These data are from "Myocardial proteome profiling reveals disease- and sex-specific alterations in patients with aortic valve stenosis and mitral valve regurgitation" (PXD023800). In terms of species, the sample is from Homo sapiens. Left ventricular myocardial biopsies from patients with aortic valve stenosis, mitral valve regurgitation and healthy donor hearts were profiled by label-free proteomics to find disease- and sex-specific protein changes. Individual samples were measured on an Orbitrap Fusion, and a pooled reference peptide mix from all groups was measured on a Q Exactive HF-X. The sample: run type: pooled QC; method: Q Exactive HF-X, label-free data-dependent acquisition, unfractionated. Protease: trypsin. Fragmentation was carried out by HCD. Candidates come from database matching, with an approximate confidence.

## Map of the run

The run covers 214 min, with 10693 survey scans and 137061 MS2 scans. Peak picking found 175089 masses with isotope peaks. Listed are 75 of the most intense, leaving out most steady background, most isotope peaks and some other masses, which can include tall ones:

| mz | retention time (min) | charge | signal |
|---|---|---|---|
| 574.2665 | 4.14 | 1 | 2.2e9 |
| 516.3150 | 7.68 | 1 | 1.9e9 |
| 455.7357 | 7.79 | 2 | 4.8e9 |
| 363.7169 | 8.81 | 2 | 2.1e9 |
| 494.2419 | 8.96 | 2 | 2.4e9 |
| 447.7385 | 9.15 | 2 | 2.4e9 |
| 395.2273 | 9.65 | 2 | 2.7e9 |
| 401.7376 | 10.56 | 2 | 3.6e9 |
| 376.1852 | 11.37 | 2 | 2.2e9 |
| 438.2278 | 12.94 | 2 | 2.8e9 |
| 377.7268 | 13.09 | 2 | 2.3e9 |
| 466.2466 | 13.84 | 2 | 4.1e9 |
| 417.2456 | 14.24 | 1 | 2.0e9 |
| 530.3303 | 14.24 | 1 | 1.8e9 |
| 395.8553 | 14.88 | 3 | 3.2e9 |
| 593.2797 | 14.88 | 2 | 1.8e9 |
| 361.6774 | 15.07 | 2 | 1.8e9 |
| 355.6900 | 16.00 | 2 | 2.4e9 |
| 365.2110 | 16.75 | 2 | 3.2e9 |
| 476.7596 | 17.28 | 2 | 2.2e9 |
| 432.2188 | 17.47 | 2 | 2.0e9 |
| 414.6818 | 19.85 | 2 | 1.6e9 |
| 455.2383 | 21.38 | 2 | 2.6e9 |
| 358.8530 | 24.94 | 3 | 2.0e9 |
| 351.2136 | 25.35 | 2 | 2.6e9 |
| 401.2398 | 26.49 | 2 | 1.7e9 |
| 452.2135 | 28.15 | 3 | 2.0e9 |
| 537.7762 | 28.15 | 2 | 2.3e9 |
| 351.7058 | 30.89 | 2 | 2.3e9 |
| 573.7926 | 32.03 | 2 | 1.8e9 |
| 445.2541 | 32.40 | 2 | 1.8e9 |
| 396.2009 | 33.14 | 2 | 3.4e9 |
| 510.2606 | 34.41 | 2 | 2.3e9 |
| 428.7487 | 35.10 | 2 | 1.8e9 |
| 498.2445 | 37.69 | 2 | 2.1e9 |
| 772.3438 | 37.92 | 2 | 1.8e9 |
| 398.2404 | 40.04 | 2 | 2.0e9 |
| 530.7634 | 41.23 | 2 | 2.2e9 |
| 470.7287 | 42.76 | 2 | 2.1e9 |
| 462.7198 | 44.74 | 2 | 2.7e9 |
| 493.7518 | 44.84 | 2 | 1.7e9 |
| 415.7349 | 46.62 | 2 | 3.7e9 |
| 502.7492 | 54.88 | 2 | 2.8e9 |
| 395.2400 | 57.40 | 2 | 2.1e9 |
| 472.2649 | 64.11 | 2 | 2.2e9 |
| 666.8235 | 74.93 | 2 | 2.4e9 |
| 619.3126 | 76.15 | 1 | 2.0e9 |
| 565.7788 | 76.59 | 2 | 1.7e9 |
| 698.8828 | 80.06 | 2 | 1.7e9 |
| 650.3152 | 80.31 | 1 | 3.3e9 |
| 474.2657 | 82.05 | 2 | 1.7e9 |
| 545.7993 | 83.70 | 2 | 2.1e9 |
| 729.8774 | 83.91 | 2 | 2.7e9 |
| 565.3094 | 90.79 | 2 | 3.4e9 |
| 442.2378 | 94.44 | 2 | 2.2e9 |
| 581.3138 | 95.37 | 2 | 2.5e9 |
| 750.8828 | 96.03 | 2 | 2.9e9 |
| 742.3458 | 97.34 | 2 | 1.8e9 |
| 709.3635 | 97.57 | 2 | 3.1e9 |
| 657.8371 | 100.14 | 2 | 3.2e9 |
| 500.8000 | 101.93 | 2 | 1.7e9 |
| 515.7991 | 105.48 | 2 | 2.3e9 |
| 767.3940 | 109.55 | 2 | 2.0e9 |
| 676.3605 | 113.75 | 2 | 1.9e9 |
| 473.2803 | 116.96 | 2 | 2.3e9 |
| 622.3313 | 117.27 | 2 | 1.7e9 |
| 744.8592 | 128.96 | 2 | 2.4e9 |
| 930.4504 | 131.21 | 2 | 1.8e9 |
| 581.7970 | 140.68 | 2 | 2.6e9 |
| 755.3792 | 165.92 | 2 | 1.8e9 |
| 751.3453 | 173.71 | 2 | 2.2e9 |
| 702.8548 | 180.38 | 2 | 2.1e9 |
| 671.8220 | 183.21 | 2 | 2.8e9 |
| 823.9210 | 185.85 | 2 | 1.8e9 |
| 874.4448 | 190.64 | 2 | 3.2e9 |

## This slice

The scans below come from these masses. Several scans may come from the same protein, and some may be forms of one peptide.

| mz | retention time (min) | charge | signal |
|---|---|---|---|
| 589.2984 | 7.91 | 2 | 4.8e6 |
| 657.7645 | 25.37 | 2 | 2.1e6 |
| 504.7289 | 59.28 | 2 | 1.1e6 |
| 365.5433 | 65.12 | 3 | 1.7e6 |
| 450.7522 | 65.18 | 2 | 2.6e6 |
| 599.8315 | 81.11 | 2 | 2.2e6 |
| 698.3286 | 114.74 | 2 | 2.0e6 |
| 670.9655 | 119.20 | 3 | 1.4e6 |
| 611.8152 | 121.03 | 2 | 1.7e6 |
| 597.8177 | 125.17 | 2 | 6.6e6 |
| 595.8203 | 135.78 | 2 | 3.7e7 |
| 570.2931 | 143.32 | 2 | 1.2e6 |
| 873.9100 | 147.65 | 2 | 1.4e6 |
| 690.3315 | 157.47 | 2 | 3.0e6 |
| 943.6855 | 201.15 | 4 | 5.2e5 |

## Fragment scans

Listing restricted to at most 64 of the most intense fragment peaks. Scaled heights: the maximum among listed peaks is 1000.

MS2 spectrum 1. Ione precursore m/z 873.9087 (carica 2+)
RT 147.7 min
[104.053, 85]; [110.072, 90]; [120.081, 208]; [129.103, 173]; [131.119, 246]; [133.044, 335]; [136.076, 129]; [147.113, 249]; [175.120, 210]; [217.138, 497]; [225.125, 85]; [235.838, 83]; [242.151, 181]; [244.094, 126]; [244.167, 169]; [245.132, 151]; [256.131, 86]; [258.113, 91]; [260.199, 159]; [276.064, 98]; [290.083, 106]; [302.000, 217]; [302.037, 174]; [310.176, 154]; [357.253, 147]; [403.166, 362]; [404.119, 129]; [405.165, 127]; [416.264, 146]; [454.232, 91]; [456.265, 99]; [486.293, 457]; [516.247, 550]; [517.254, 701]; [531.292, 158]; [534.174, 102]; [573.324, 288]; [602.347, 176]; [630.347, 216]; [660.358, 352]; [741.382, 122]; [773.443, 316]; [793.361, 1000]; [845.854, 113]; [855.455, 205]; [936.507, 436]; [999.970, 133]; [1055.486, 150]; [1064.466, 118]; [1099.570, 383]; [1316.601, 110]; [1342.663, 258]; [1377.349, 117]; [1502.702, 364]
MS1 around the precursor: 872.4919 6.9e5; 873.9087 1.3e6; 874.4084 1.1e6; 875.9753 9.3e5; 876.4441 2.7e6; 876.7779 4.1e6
Ions assigned:
  147.11 y1
  260.20 y2
  486.29 y4
  573.32 y5
  660.36 y6
  773.44 y7
  936.51 y8
  1099.57 y9
  1342.66 y11
  1502.70 y12
  245.13 b2
  405.17 b3
  129.10 y1-H2O
  217.14 a2
  104.05 imm M
  133.04 imm C(cam)
  136.08 imm Y
ID: MLC[Carbamidomethyl]DQYYLSSPELK
Chance of being right: 0.99
From: [Pyruvate dehydrogenase (acetyl-transferring)] kinase isozyme 4, mitochondrial (PDK4, Q16654)

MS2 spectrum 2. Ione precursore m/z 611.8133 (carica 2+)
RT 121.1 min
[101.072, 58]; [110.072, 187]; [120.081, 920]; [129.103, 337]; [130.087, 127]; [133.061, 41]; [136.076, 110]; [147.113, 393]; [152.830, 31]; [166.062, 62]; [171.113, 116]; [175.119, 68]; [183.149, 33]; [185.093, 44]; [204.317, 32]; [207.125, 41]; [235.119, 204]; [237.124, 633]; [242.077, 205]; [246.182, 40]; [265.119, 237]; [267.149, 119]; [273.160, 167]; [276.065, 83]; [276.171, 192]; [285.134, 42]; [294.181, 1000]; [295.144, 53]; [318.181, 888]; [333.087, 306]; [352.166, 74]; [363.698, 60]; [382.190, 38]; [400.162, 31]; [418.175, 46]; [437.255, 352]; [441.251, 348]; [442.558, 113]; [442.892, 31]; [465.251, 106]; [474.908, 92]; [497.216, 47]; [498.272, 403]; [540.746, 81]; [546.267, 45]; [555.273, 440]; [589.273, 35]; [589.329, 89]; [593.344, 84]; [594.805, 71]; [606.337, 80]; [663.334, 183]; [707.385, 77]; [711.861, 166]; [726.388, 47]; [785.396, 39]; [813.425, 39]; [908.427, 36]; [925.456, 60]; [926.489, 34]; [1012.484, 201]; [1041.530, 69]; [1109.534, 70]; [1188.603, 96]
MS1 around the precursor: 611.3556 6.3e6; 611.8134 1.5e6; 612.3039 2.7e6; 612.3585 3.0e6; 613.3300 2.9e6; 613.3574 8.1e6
Ions assigned:
  175.12 y1
  606.34 y6
  707.39 y7
  925.46 y8
  1012.48 y9
  1109.53 y10
  555.27 y10(2+)
  908.43 y8-NH3
  546.27 y10-H2O(2+)
  183.15 a2
  120.08 imm F
ID: IPSW[Dioxidation]TGAGFVR
Chance of being right: 0.75
From: Laminin subunit beta-1 (LAMB1, P07942), if the peptide is right

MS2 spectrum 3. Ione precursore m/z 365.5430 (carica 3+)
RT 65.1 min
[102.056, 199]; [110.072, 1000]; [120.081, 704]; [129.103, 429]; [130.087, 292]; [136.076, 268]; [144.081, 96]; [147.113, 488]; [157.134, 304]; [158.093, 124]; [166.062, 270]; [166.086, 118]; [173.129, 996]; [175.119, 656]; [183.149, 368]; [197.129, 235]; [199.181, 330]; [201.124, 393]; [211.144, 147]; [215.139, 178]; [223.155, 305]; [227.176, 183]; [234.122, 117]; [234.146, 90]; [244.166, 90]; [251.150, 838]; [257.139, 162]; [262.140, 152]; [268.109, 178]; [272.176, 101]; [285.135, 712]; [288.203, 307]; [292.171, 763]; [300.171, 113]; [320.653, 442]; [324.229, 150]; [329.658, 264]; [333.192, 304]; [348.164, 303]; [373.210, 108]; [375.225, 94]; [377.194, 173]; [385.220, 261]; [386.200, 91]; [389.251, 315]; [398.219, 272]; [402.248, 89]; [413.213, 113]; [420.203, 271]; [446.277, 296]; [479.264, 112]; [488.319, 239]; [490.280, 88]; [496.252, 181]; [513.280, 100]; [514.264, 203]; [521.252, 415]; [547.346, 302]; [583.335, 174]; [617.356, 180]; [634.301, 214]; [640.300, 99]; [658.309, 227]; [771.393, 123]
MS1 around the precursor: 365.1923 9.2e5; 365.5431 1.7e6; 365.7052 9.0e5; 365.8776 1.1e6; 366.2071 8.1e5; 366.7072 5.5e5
Ions assigned:
  175.12 y1
  420.20 y4
  521.25 y5
  658.31 y6
  329.66 y6(2+)
  771.39 y7
  386.20 y7(2+)
  333.19 y9(3+)
  211.14 b2
  324.23 b3
  158.09 y1-NH3
  640.30 y6-H2O
  320.65 y6-H2O(2+)
  377.19 y7-H2O(2+)
  490.28 y9-H2O(2+)
  183.15 a2
  110.07 imm H
ID: PLLLHTGMGR
Chance of being right: 0.99
From: NIF3-like protein 1 (NIF3L1, Q9GZT8)

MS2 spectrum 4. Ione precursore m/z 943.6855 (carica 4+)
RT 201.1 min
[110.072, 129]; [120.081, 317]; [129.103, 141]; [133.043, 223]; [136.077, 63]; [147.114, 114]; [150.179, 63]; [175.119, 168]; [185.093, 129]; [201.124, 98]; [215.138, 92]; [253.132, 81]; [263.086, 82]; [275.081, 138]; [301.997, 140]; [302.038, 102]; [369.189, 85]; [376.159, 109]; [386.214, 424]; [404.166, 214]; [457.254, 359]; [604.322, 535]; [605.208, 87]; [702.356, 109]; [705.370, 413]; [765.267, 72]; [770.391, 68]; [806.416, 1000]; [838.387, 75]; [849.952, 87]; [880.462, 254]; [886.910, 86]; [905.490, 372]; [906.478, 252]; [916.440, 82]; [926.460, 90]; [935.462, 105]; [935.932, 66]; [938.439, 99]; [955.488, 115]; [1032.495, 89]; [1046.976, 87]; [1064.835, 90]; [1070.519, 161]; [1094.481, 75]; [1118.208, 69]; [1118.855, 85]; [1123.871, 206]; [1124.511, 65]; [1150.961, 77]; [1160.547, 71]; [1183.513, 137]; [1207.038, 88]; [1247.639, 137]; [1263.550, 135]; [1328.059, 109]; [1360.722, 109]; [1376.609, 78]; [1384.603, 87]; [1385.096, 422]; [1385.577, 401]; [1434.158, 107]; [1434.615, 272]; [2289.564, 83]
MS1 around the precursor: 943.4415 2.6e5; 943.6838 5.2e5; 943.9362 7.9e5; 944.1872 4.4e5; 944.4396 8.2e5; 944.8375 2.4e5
Ions assigned:
  175.12 y1
  386.21 y3
  457.25 y4
  604.32 y5
  705.37 y6
  806.42 y7
  905.49 y8
  1247.64 y11
  1360.72 y12
  955.49 y17(2+)
  404.17 b3
  765.27 b6
  1384.60 b23(2+)
  369.19 y3-NH3
  263.09 a2
  201.12 int VT
  215.14 int TL
  275.08 int C[Carbamidomethyl]N
  110.07 imm H
  120.08 imm F
  133.04 imm C(cam)
  136.08 imm Y
ID: C[Pyro-carbamidomethyl]FIC[Carbamidomethyl]NSQDPYHETLNPDSHLIENVVTTFAPNR
Chance of being right: 0.40
From: Laminin subunit beta-1 (LAMB1, P07942), if the peptide is right

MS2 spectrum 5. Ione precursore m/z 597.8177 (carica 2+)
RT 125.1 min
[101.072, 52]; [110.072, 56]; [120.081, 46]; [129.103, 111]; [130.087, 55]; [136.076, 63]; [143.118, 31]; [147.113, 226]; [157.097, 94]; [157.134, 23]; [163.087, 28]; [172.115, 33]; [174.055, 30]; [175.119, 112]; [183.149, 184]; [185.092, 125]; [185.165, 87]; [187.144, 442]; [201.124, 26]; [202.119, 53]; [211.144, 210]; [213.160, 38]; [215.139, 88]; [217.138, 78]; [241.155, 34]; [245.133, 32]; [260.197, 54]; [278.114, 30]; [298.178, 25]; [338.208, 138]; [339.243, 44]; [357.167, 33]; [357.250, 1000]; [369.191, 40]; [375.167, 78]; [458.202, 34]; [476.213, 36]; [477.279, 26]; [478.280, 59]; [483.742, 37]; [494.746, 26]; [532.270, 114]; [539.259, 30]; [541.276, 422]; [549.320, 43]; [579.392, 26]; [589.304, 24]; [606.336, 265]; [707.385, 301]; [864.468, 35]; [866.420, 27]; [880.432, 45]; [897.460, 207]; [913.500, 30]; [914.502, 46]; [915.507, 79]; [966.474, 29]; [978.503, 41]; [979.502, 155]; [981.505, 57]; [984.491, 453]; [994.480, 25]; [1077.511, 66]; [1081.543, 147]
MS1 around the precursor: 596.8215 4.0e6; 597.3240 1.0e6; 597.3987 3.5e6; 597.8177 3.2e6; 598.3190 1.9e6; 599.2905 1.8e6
Ions assigned:
  175.12 y1
  478.28 y4
  549.32 y5
  606.34 y6
  707.39 y7
  897.46 y8
  984.49 y9
  1081.54 y10
  541.28 y10(2+)
  211.14 b2
  298.18 b3
  589.30 b5
  880.43 y8-NH3
  966.47 y9-H2O
  483.74 y9-H2O(2+)
  532.27 y10-H2O(2+)
  183.15 a2
  157.10 int PS-CO
  185.09 int PS
  278.11 int SW[Trp->Kynurenin]
  375.17 int PSW[Trp->Kynurenin]
  476.21 int PSW[Trp->Kynurenin]T
  120.08 imm F
ID: IPSW[Trp->Kynurenin]TGAGFVR
Chance of being right: 0.90
From: Laminin subunit beta-1 (LAMB1, P07942)

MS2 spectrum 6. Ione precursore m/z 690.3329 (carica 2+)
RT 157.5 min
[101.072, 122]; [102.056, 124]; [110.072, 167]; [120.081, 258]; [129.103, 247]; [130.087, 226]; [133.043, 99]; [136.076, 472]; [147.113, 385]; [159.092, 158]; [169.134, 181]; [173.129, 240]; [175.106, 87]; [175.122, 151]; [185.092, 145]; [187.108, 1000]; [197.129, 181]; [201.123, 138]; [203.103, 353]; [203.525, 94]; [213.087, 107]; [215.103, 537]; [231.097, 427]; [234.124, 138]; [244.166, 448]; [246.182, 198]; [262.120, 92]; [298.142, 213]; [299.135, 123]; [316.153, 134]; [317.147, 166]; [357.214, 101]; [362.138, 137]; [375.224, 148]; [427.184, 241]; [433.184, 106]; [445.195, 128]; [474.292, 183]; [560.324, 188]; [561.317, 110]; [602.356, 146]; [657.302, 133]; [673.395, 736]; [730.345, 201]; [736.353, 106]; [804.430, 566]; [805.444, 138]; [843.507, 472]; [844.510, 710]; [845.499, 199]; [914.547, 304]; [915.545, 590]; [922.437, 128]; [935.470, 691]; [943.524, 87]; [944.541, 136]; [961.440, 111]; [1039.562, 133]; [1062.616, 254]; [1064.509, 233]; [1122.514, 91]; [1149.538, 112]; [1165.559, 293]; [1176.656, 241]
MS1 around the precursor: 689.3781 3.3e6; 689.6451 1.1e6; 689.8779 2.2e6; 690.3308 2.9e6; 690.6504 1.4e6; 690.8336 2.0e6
Ions assigned:
  147.11 y1
  246.18 y2
  375.22 y3
  474.29 y4
  602.36 y5
  673.40 y6
  804.43 y7
  935.47 y8
  1064.51 y9
  1165.56 y10
  215.10 b2
  316.15 b3
  445.20 b4
  129.10 y1-H2O
  130.09 y1-NH3
  357.21 y3-H2O
  298.14 b3-H2O
  427.18 b4-H2O
  187.11 a2
  362.14 int TEM
  101.07 imm Q
  102.06 imm E
ID: DVTEMMAQVEVK
Chance of being right: 0.99
From: Laminin subunit beta-1 (LAMB1, P07942)

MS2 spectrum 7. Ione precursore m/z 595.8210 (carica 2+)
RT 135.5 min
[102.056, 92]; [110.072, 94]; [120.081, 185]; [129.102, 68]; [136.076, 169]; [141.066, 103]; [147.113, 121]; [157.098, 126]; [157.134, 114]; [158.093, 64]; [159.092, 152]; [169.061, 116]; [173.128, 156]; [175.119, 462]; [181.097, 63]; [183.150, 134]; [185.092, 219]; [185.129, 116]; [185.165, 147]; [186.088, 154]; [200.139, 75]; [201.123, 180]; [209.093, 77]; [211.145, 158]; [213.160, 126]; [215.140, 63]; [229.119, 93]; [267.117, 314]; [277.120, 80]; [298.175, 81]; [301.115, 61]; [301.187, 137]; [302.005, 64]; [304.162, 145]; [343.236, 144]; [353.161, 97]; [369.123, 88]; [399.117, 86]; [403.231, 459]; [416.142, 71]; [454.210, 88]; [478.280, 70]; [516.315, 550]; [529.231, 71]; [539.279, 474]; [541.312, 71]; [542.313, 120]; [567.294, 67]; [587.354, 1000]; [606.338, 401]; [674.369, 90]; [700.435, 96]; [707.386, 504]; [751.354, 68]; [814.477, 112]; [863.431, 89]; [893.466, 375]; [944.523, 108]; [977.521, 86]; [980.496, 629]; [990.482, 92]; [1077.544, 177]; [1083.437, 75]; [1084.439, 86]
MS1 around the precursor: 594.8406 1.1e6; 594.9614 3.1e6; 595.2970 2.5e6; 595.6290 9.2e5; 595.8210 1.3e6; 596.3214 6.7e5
Relative to scan 5, this peptide measures about 3.99 Da lighter. Shared peaks include scan 5's b2, b3, y1, y4, y6 and y7. Shifted by that mass, divided by the ion's charge: scan 5's y8 to 893.47, y9 to 980.50, y10 to 1077.54, y10(2+) to 539.28.
Ions assigned:
  175.12 y1
  478.28 y4
  606.34 y6
  707.39 y7
  893.47 y8
  980.50 y9
  1077.54 y10
  539.28 y10(2+)
  211.15 b2
  298.18 b3
  158.09 y1-NH3
  567.29 b5-H2O
  183.15 a2
  186.09 int GAG
  120.08 imm F
  159.09 imm W
ID: IPSWTGAGFVR
Chance of being right: 0.99
From: Laminin subunit beta-1 (LAMB1, P07942)

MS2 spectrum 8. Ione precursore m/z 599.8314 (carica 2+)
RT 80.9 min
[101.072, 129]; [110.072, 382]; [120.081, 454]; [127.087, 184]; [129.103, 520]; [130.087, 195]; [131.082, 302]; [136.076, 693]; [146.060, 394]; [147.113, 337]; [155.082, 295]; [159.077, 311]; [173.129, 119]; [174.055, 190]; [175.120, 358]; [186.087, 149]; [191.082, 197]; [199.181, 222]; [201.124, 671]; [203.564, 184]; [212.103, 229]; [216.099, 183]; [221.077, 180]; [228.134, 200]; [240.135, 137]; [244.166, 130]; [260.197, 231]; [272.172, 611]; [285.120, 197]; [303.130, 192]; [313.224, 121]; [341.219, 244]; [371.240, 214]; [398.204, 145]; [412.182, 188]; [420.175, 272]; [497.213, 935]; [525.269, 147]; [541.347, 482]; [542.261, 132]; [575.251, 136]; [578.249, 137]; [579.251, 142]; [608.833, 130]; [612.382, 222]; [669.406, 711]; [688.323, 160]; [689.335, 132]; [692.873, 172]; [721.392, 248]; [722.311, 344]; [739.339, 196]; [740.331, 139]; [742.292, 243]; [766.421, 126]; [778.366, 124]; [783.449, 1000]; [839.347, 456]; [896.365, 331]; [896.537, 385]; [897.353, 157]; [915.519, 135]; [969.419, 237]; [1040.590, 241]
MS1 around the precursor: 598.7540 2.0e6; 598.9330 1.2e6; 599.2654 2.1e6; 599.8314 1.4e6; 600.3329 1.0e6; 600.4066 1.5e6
Ions assigned:
  175.12 y1
  272.17 y2
  371.24 y3
  541.35 y5
  612.38 y6
  669.41 y7
  783.45 y8
  896.54 y9
  1040.59 y11
  159.08 b2
  216.10 b3
  303.13 b4
  766.42 y8-NH3
  285.12 b4-H2O
  398.20 b5-H2O
  131.08 a2
  186.09 int GAG
  341.22 int AGLV
ID: SAGSLNGAGLVPR
Chance of being right: 0.99
From: [Pyruvate dehydrogenase (acetyl-transferring)] kinase isozyme 4, mitochondrial (PDK4, Q16654)

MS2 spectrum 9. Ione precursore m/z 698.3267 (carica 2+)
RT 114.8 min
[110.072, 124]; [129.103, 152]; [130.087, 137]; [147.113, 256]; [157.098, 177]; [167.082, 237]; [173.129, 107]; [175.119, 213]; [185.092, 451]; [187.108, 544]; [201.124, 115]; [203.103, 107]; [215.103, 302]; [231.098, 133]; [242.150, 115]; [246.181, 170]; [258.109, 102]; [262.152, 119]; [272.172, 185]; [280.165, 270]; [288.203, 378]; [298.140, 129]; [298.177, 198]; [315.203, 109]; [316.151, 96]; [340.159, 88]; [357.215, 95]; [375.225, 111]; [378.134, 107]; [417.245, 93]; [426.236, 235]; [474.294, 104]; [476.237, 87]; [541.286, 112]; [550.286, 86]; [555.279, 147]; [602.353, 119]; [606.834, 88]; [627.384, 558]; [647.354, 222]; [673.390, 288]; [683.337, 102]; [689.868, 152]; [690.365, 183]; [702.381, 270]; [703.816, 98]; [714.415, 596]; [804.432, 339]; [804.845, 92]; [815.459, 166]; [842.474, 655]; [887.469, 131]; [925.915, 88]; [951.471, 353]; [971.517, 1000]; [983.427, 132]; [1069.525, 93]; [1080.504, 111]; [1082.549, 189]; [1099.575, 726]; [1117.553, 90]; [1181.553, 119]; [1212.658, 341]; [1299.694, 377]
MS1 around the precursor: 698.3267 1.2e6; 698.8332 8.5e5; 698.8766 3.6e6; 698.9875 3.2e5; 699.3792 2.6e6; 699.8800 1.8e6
Compared with scan 6, the neutral mass is about 15.99 Da heavier. Shared peaks include that scan's b3, y1, y2, y3, y4, y5, y6 and y7. Shifted by that mass: that scan's y8 to 951.47, y9 to 1080.50, y10 to 1181.55.
Ions assigned:
  147.11 y1
  246.18 y2
  375.23 y3
  474.29 y4
  602.35 y5
  673.39 y6
  804.43 y7
  951.47 y8
  476.24 y8(2+)
  1080.50 y9
  1181.55 y10
  215.10 b2
  316.15 b3
  129.10 y1-H2O
  130.09 y1-NH3
  357.22 y3-H2O
  887.47 y8-CH4SO
  1117.55 y10-CH4SO
  298.14 b3-H2O
  187.11 a2
  378.13 int TEM[Oxidation]
ID: DVTEM[Oxidation]MAQVEVK
Chance of being right: 0.95
From: Laminin subunit beta-1 (LAMB1, P07942)

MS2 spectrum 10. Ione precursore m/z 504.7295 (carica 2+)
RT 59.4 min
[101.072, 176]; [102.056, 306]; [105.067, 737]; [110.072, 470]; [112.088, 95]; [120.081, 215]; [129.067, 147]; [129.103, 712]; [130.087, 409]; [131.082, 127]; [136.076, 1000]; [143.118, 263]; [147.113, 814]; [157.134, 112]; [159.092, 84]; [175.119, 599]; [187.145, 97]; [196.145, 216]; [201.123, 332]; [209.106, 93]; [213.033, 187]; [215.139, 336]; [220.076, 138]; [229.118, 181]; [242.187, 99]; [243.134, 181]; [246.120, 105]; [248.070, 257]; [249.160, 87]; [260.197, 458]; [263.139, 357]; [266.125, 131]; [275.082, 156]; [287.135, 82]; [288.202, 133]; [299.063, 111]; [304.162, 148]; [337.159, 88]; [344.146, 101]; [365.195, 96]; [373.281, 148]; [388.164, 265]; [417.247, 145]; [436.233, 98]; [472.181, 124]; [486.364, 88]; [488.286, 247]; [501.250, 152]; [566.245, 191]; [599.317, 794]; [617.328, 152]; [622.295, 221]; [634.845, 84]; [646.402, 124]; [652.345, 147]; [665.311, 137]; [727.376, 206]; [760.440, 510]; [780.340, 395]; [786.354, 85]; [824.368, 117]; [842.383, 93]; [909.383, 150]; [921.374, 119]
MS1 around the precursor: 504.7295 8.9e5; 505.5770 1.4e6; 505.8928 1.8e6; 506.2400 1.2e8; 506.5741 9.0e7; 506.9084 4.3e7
Ions assigned:
  175.12 y1
  304.16 y2
  566.25 y4
  665.31 y5
  780.34 y6
  909.38 y7
  229.12 b2
  344.15 b3
  287.14 y2-NH3
  201.12 a2
  102.06 imm E
  112.09 imm R-NH3
ID: VEDVMMER
Chance of being right: 0.99
From: Laminin subunit beta-1 (LAMB1, P07942)
Another precursor seems to contribute: SC[Carbamidomethyl]NC[Carbamidomethyl]LLLK, 2+, precursor 504.25. Ions: y1 147.11, b2 248.07, y2 260.20, y3 373.28, y4 486.36, y5 646.40, y6 760.44

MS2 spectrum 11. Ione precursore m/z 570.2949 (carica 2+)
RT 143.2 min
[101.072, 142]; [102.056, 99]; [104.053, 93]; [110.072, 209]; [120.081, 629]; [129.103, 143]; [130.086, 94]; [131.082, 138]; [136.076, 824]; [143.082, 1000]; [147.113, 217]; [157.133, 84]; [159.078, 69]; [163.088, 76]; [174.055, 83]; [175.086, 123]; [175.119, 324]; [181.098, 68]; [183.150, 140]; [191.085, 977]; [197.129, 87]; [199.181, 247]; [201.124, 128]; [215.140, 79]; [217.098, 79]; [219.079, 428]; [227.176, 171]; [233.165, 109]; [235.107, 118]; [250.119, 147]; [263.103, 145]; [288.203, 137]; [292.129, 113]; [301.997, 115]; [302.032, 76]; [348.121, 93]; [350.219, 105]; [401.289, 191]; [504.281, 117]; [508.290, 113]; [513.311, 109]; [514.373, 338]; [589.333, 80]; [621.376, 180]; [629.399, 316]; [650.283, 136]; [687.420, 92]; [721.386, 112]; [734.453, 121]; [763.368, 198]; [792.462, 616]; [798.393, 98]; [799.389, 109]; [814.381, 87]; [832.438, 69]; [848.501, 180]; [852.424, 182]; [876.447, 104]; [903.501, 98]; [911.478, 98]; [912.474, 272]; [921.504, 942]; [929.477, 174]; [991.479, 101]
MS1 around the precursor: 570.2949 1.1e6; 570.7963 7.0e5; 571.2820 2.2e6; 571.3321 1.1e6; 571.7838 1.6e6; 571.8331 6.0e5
Ions assigned:
  175.12 y1
  288.20 y2
  401.29 y3
  514.37 y4
  629.40 y5
  792.46 y6
  921.50 y7
  219.08 b2
  348.12 b3
  903.50 y7-H2O
  191.09 a2
  199.18 int IL-CO
  227.18 int IL
  102.06 imm E
  104.05 imm M
  136.08 imm Y
ID: SMEYDILIR
Chance of being right: 0.99
From: Laminin subunit beta-1 (LAMB1, P07942)

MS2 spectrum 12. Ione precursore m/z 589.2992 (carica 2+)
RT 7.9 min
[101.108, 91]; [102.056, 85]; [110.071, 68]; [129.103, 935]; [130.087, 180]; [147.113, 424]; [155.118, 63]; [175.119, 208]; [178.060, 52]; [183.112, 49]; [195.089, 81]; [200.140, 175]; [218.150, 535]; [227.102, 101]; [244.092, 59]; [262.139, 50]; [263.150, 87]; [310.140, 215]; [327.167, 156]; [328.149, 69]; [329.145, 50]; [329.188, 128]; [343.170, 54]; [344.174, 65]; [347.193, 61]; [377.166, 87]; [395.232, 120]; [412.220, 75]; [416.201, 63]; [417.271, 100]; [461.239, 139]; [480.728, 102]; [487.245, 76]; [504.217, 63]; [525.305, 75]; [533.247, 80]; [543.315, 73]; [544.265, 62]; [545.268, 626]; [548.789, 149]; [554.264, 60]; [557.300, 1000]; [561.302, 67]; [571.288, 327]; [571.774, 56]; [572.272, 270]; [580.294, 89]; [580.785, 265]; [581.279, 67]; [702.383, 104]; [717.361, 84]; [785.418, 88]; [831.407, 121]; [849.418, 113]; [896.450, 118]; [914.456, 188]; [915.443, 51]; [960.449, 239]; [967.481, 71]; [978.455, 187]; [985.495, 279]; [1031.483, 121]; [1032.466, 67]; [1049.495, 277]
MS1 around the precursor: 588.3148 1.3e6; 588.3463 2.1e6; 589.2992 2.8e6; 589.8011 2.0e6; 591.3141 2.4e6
Ions assigned:
  147.11 y1
  218.15 y2
  347.19 y3
  461.24 y4
  702.38 y6
  849.42 y7
  978.46 y8
  1049.50 y9
  200.14 b2
  329.19 b3
  717.36 b6
  831.41 b7
  416.20 b7(2+)
  960.45 b8
  480.73 b8(2+)
  1031.48 b9
  129.10 y1-H2O
  130.09 y1-NH3
  785.42 y7-CH4SO
  914.46 y8-CH4SO
  985.50 y9-CH4SO
  1032.47 y9-NH3
  183.11 b2-NH3
  412.22 b4-CH4SO
  525.31 b5-CH4SO
  571.29 b5-H2O
  572.27 b5-NH3
  896.45 b8-CH4SO
  967.48 b9-CH4SO
  101.11 a1
  557.30 precursor-CH4SO(2+)
  580.29 precursor-H2O(2+)
  580.79 precursor-NH3(2+)
  244.09 int NE
  102.06 imm E
ID: KAEM[Oxidation]LQNEAK
Chance of being right: 0.99
From: Laminin subunit beta-1 (LAMB1, P07942)

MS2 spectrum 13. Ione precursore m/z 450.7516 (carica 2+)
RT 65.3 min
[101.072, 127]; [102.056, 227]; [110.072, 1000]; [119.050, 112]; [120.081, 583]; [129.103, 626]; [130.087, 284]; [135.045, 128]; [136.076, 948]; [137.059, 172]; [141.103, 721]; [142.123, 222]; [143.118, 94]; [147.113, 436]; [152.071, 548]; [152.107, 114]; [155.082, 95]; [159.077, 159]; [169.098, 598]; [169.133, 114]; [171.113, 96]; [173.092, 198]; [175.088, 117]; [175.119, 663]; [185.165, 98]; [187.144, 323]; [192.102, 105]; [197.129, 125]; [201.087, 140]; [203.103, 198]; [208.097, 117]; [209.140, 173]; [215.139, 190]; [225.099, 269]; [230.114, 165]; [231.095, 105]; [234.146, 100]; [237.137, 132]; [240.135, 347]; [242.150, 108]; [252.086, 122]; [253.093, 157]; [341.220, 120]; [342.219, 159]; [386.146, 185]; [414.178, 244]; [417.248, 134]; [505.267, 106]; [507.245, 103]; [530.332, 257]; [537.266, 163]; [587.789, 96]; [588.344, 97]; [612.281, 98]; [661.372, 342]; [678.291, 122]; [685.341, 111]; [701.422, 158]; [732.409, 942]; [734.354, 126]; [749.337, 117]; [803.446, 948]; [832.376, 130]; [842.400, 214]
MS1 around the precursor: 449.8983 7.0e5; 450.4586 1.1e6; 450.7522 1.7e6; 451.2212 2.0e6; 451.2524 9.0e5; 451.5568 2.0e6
Ions assigned:
  175.12 y1
  417.25 y3
  530.33 y4
  661.37 y5
  732.41 y6
  803.45 y7
  169.10 b2
  240.14 b3
  141.10 a2
  102.06 imm E
ID: PAAMLIER
Chance of being right: 0.99
From: Laminin subunit beta-1 (LAMB1, P07942)

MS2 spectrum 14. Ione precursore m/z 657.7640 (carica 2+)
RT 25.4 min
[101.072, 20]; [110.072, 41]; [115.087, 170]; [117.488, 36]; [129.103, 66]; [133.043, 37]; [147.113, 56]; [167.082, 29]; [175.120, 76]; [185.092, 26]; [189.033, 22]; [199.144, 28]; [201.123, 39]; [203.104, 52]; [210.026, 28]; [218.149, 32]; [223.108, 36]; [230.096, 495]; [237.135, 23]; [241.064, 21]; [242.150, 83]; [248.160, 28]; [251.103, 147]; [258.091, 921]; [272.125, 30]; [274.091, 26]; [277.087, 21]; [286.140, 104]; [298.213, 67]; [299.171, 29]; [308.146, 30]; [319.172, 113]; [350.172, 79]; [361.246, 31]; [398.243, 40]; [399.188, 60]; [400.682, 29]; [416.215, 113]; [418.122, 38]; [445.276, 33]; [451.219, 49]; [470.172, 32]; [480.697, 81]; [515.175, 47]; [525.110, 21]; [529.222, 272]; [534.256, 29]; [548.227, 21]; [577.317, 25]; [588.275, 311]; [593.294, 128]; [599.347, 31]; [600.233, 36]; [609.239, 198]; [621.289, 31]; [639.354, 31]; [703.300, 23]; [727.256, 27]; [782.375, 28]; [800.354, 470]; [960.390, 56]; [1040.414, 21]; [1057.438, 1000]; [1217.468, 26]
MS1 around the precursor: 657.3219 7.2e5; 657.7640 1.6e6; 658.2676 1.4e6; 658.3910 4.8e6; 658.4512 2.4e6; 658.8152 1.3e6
Ions assigned:
  175.12 y1
  319.17 y3
  588.28 y6
  703.30 y7
  800.35 y8
  400.68 y8(2+)
  960.39 y9
  480.70 y9(2+)
  1057.44 y10
  529.22 y10(2+)
  1217.47 y11
  609.24 y11(2+)
  258.09 b2
  515.18 b4
  727.26 b6
  1040.41 y10-NH3
  600.23 y11-H2O(2+)
  230.10 a2
  418.12 int C[Carbamidomethyl]PC[Carbamidomethyl]
  470.17 int PC[Carbamidomethyl]PD
  133.04 imm C(cam)
ID: PC[Carbamidomethyl]PC[Carbamidomethyl]PDGPDSGR
Chance of being right: 0.99
From: Laminin subunit beta-1 (LAMB1, P07942)

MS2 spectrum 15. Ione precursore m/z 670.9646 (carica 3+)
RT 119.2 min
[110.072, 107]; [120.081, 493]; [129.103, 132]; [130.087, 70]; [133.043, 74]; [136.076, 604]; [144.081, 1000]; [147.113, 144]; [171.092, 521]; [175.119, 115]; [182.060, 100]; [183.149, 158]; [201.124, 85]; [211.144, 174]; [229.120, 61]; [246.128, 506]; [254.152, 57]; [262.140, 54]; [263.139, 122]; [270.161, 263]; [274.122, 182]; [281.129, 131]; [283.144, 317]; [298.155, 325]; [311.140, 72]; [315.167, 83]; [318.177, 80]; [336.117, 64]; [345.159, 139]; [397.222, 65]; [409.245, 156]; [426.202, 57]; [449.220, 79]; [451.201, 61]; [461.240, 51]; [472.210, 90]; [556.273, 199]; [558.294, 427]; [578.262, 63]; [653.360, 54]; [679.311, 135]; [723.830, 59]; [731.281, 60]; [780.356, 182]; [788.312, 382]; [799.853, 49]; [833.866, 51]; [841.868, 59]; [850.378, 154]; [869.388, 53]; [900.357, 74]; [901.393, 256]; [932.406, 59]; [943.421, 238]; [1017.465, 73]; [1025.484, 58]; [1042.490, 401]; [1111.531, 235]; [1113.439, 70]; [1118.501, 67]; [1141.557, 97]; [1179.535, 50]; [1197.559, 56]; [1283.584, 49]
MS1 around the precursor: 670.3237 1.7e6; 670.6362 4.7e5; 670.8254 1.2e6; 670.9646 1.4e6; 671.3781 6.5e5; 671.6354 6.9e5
Ions assigned:
  175.12 y1
  472.21 y3
  788.31 y7
  901.39 y8
  451.20 y8(2+)
  1111.53 y10
  556.27 y10(2+)
  1283.58 y12
  723.83 y13(2+)
  833.87 y15(2+)
  869.39 y16(2+)
  274.12 b2
  345.16 b3
  900.36 b8
  133.04 a1
  246.13 a2
  315.17 int IGSG
  336.12 int YGD
  110.07 imm H
  136.08 imm Y
ID: C[Carbamidomethyl]LAGYYGDPIIGSGDHC[Carbamidomethyl]R
Chance of being right: 0.99
From: Laminin subunit beta-1 (LAMB1, P07942)

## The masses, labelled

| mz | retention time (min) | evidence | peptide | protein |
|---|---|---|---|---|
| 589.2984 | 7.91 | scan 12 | KAEM[Oxidation]LQNEAK | LAMB1 |
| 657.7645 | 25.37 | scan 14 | PC[Carbamidomethyl]PC[Carbamidomethyl]PDGPDSGR | LAMB1 |
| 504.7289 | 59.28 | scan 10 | VEDVMMER | LAMB1 |
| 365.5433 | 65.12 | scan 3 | PLLLHTGMGR | NIF3L1 |
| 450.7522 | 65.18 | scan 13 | PAAMLIER | LAMB1 |
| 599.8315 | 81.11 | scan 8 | SAGSLNGAGLVPR | PDK4 |
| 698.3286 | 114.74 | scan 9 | DVTEM[Oxidation]MAQVEVK | LAMB1 |
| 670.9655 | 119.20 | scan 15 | C[Carbamidomethyl]LAGYYGDPIIGSGDHC[Carbamidomethyl]R | LAMB1 |
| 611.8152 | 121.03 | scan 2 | IPSW[Dioxidation]TGAGFVR (uncertain) | LAMB1, if the peptide is right |
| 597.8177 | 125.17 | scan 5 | IPSW[Trp->Kynurenin]TGAGFVR | LAMB1 |
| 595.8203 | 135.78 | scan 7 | IPSWTGAGFVR | LAMB1 |
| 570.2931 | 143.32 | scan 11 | SMEYDILIR | LAMB1 |
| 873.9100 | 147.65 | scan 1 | MLC[Carbamidomethyl]DQYYLSSPELK | PDK4 |
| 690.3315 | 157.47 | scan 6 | DVTEMMAQVEVK | LAMB1 |
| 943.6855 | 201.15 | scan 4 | C[Pyro-carbamidomethyl]FIC[Carbamidomethyl]NSQDPYHETLNPDSHLIENVVTTFAPNR (only a guess) | LAMB1, if the peptide is right |

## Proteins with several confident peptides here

- Scans 1 and 8: 2 peptides of [Pyruvate dehydrogenase (acetyl-transferring)] kinase isozyme 4, mitochondrial (PDK4, Q16654). These scans cover residues 10-22 and 213-226 of its 411 residues.
- Scans 5, 6, 7, 9, 10, 11, 12, 13, 14 and 15: 8 peptides of Laminin subunit beta-1 (LAMB1, P07942). These scans cover residues 145-152, 580-590, 607-615, 898-927, 1259-1270, 1356-1363 and 1718-1727 of its 1786 residues. Scans 2 and 4 may belong here too.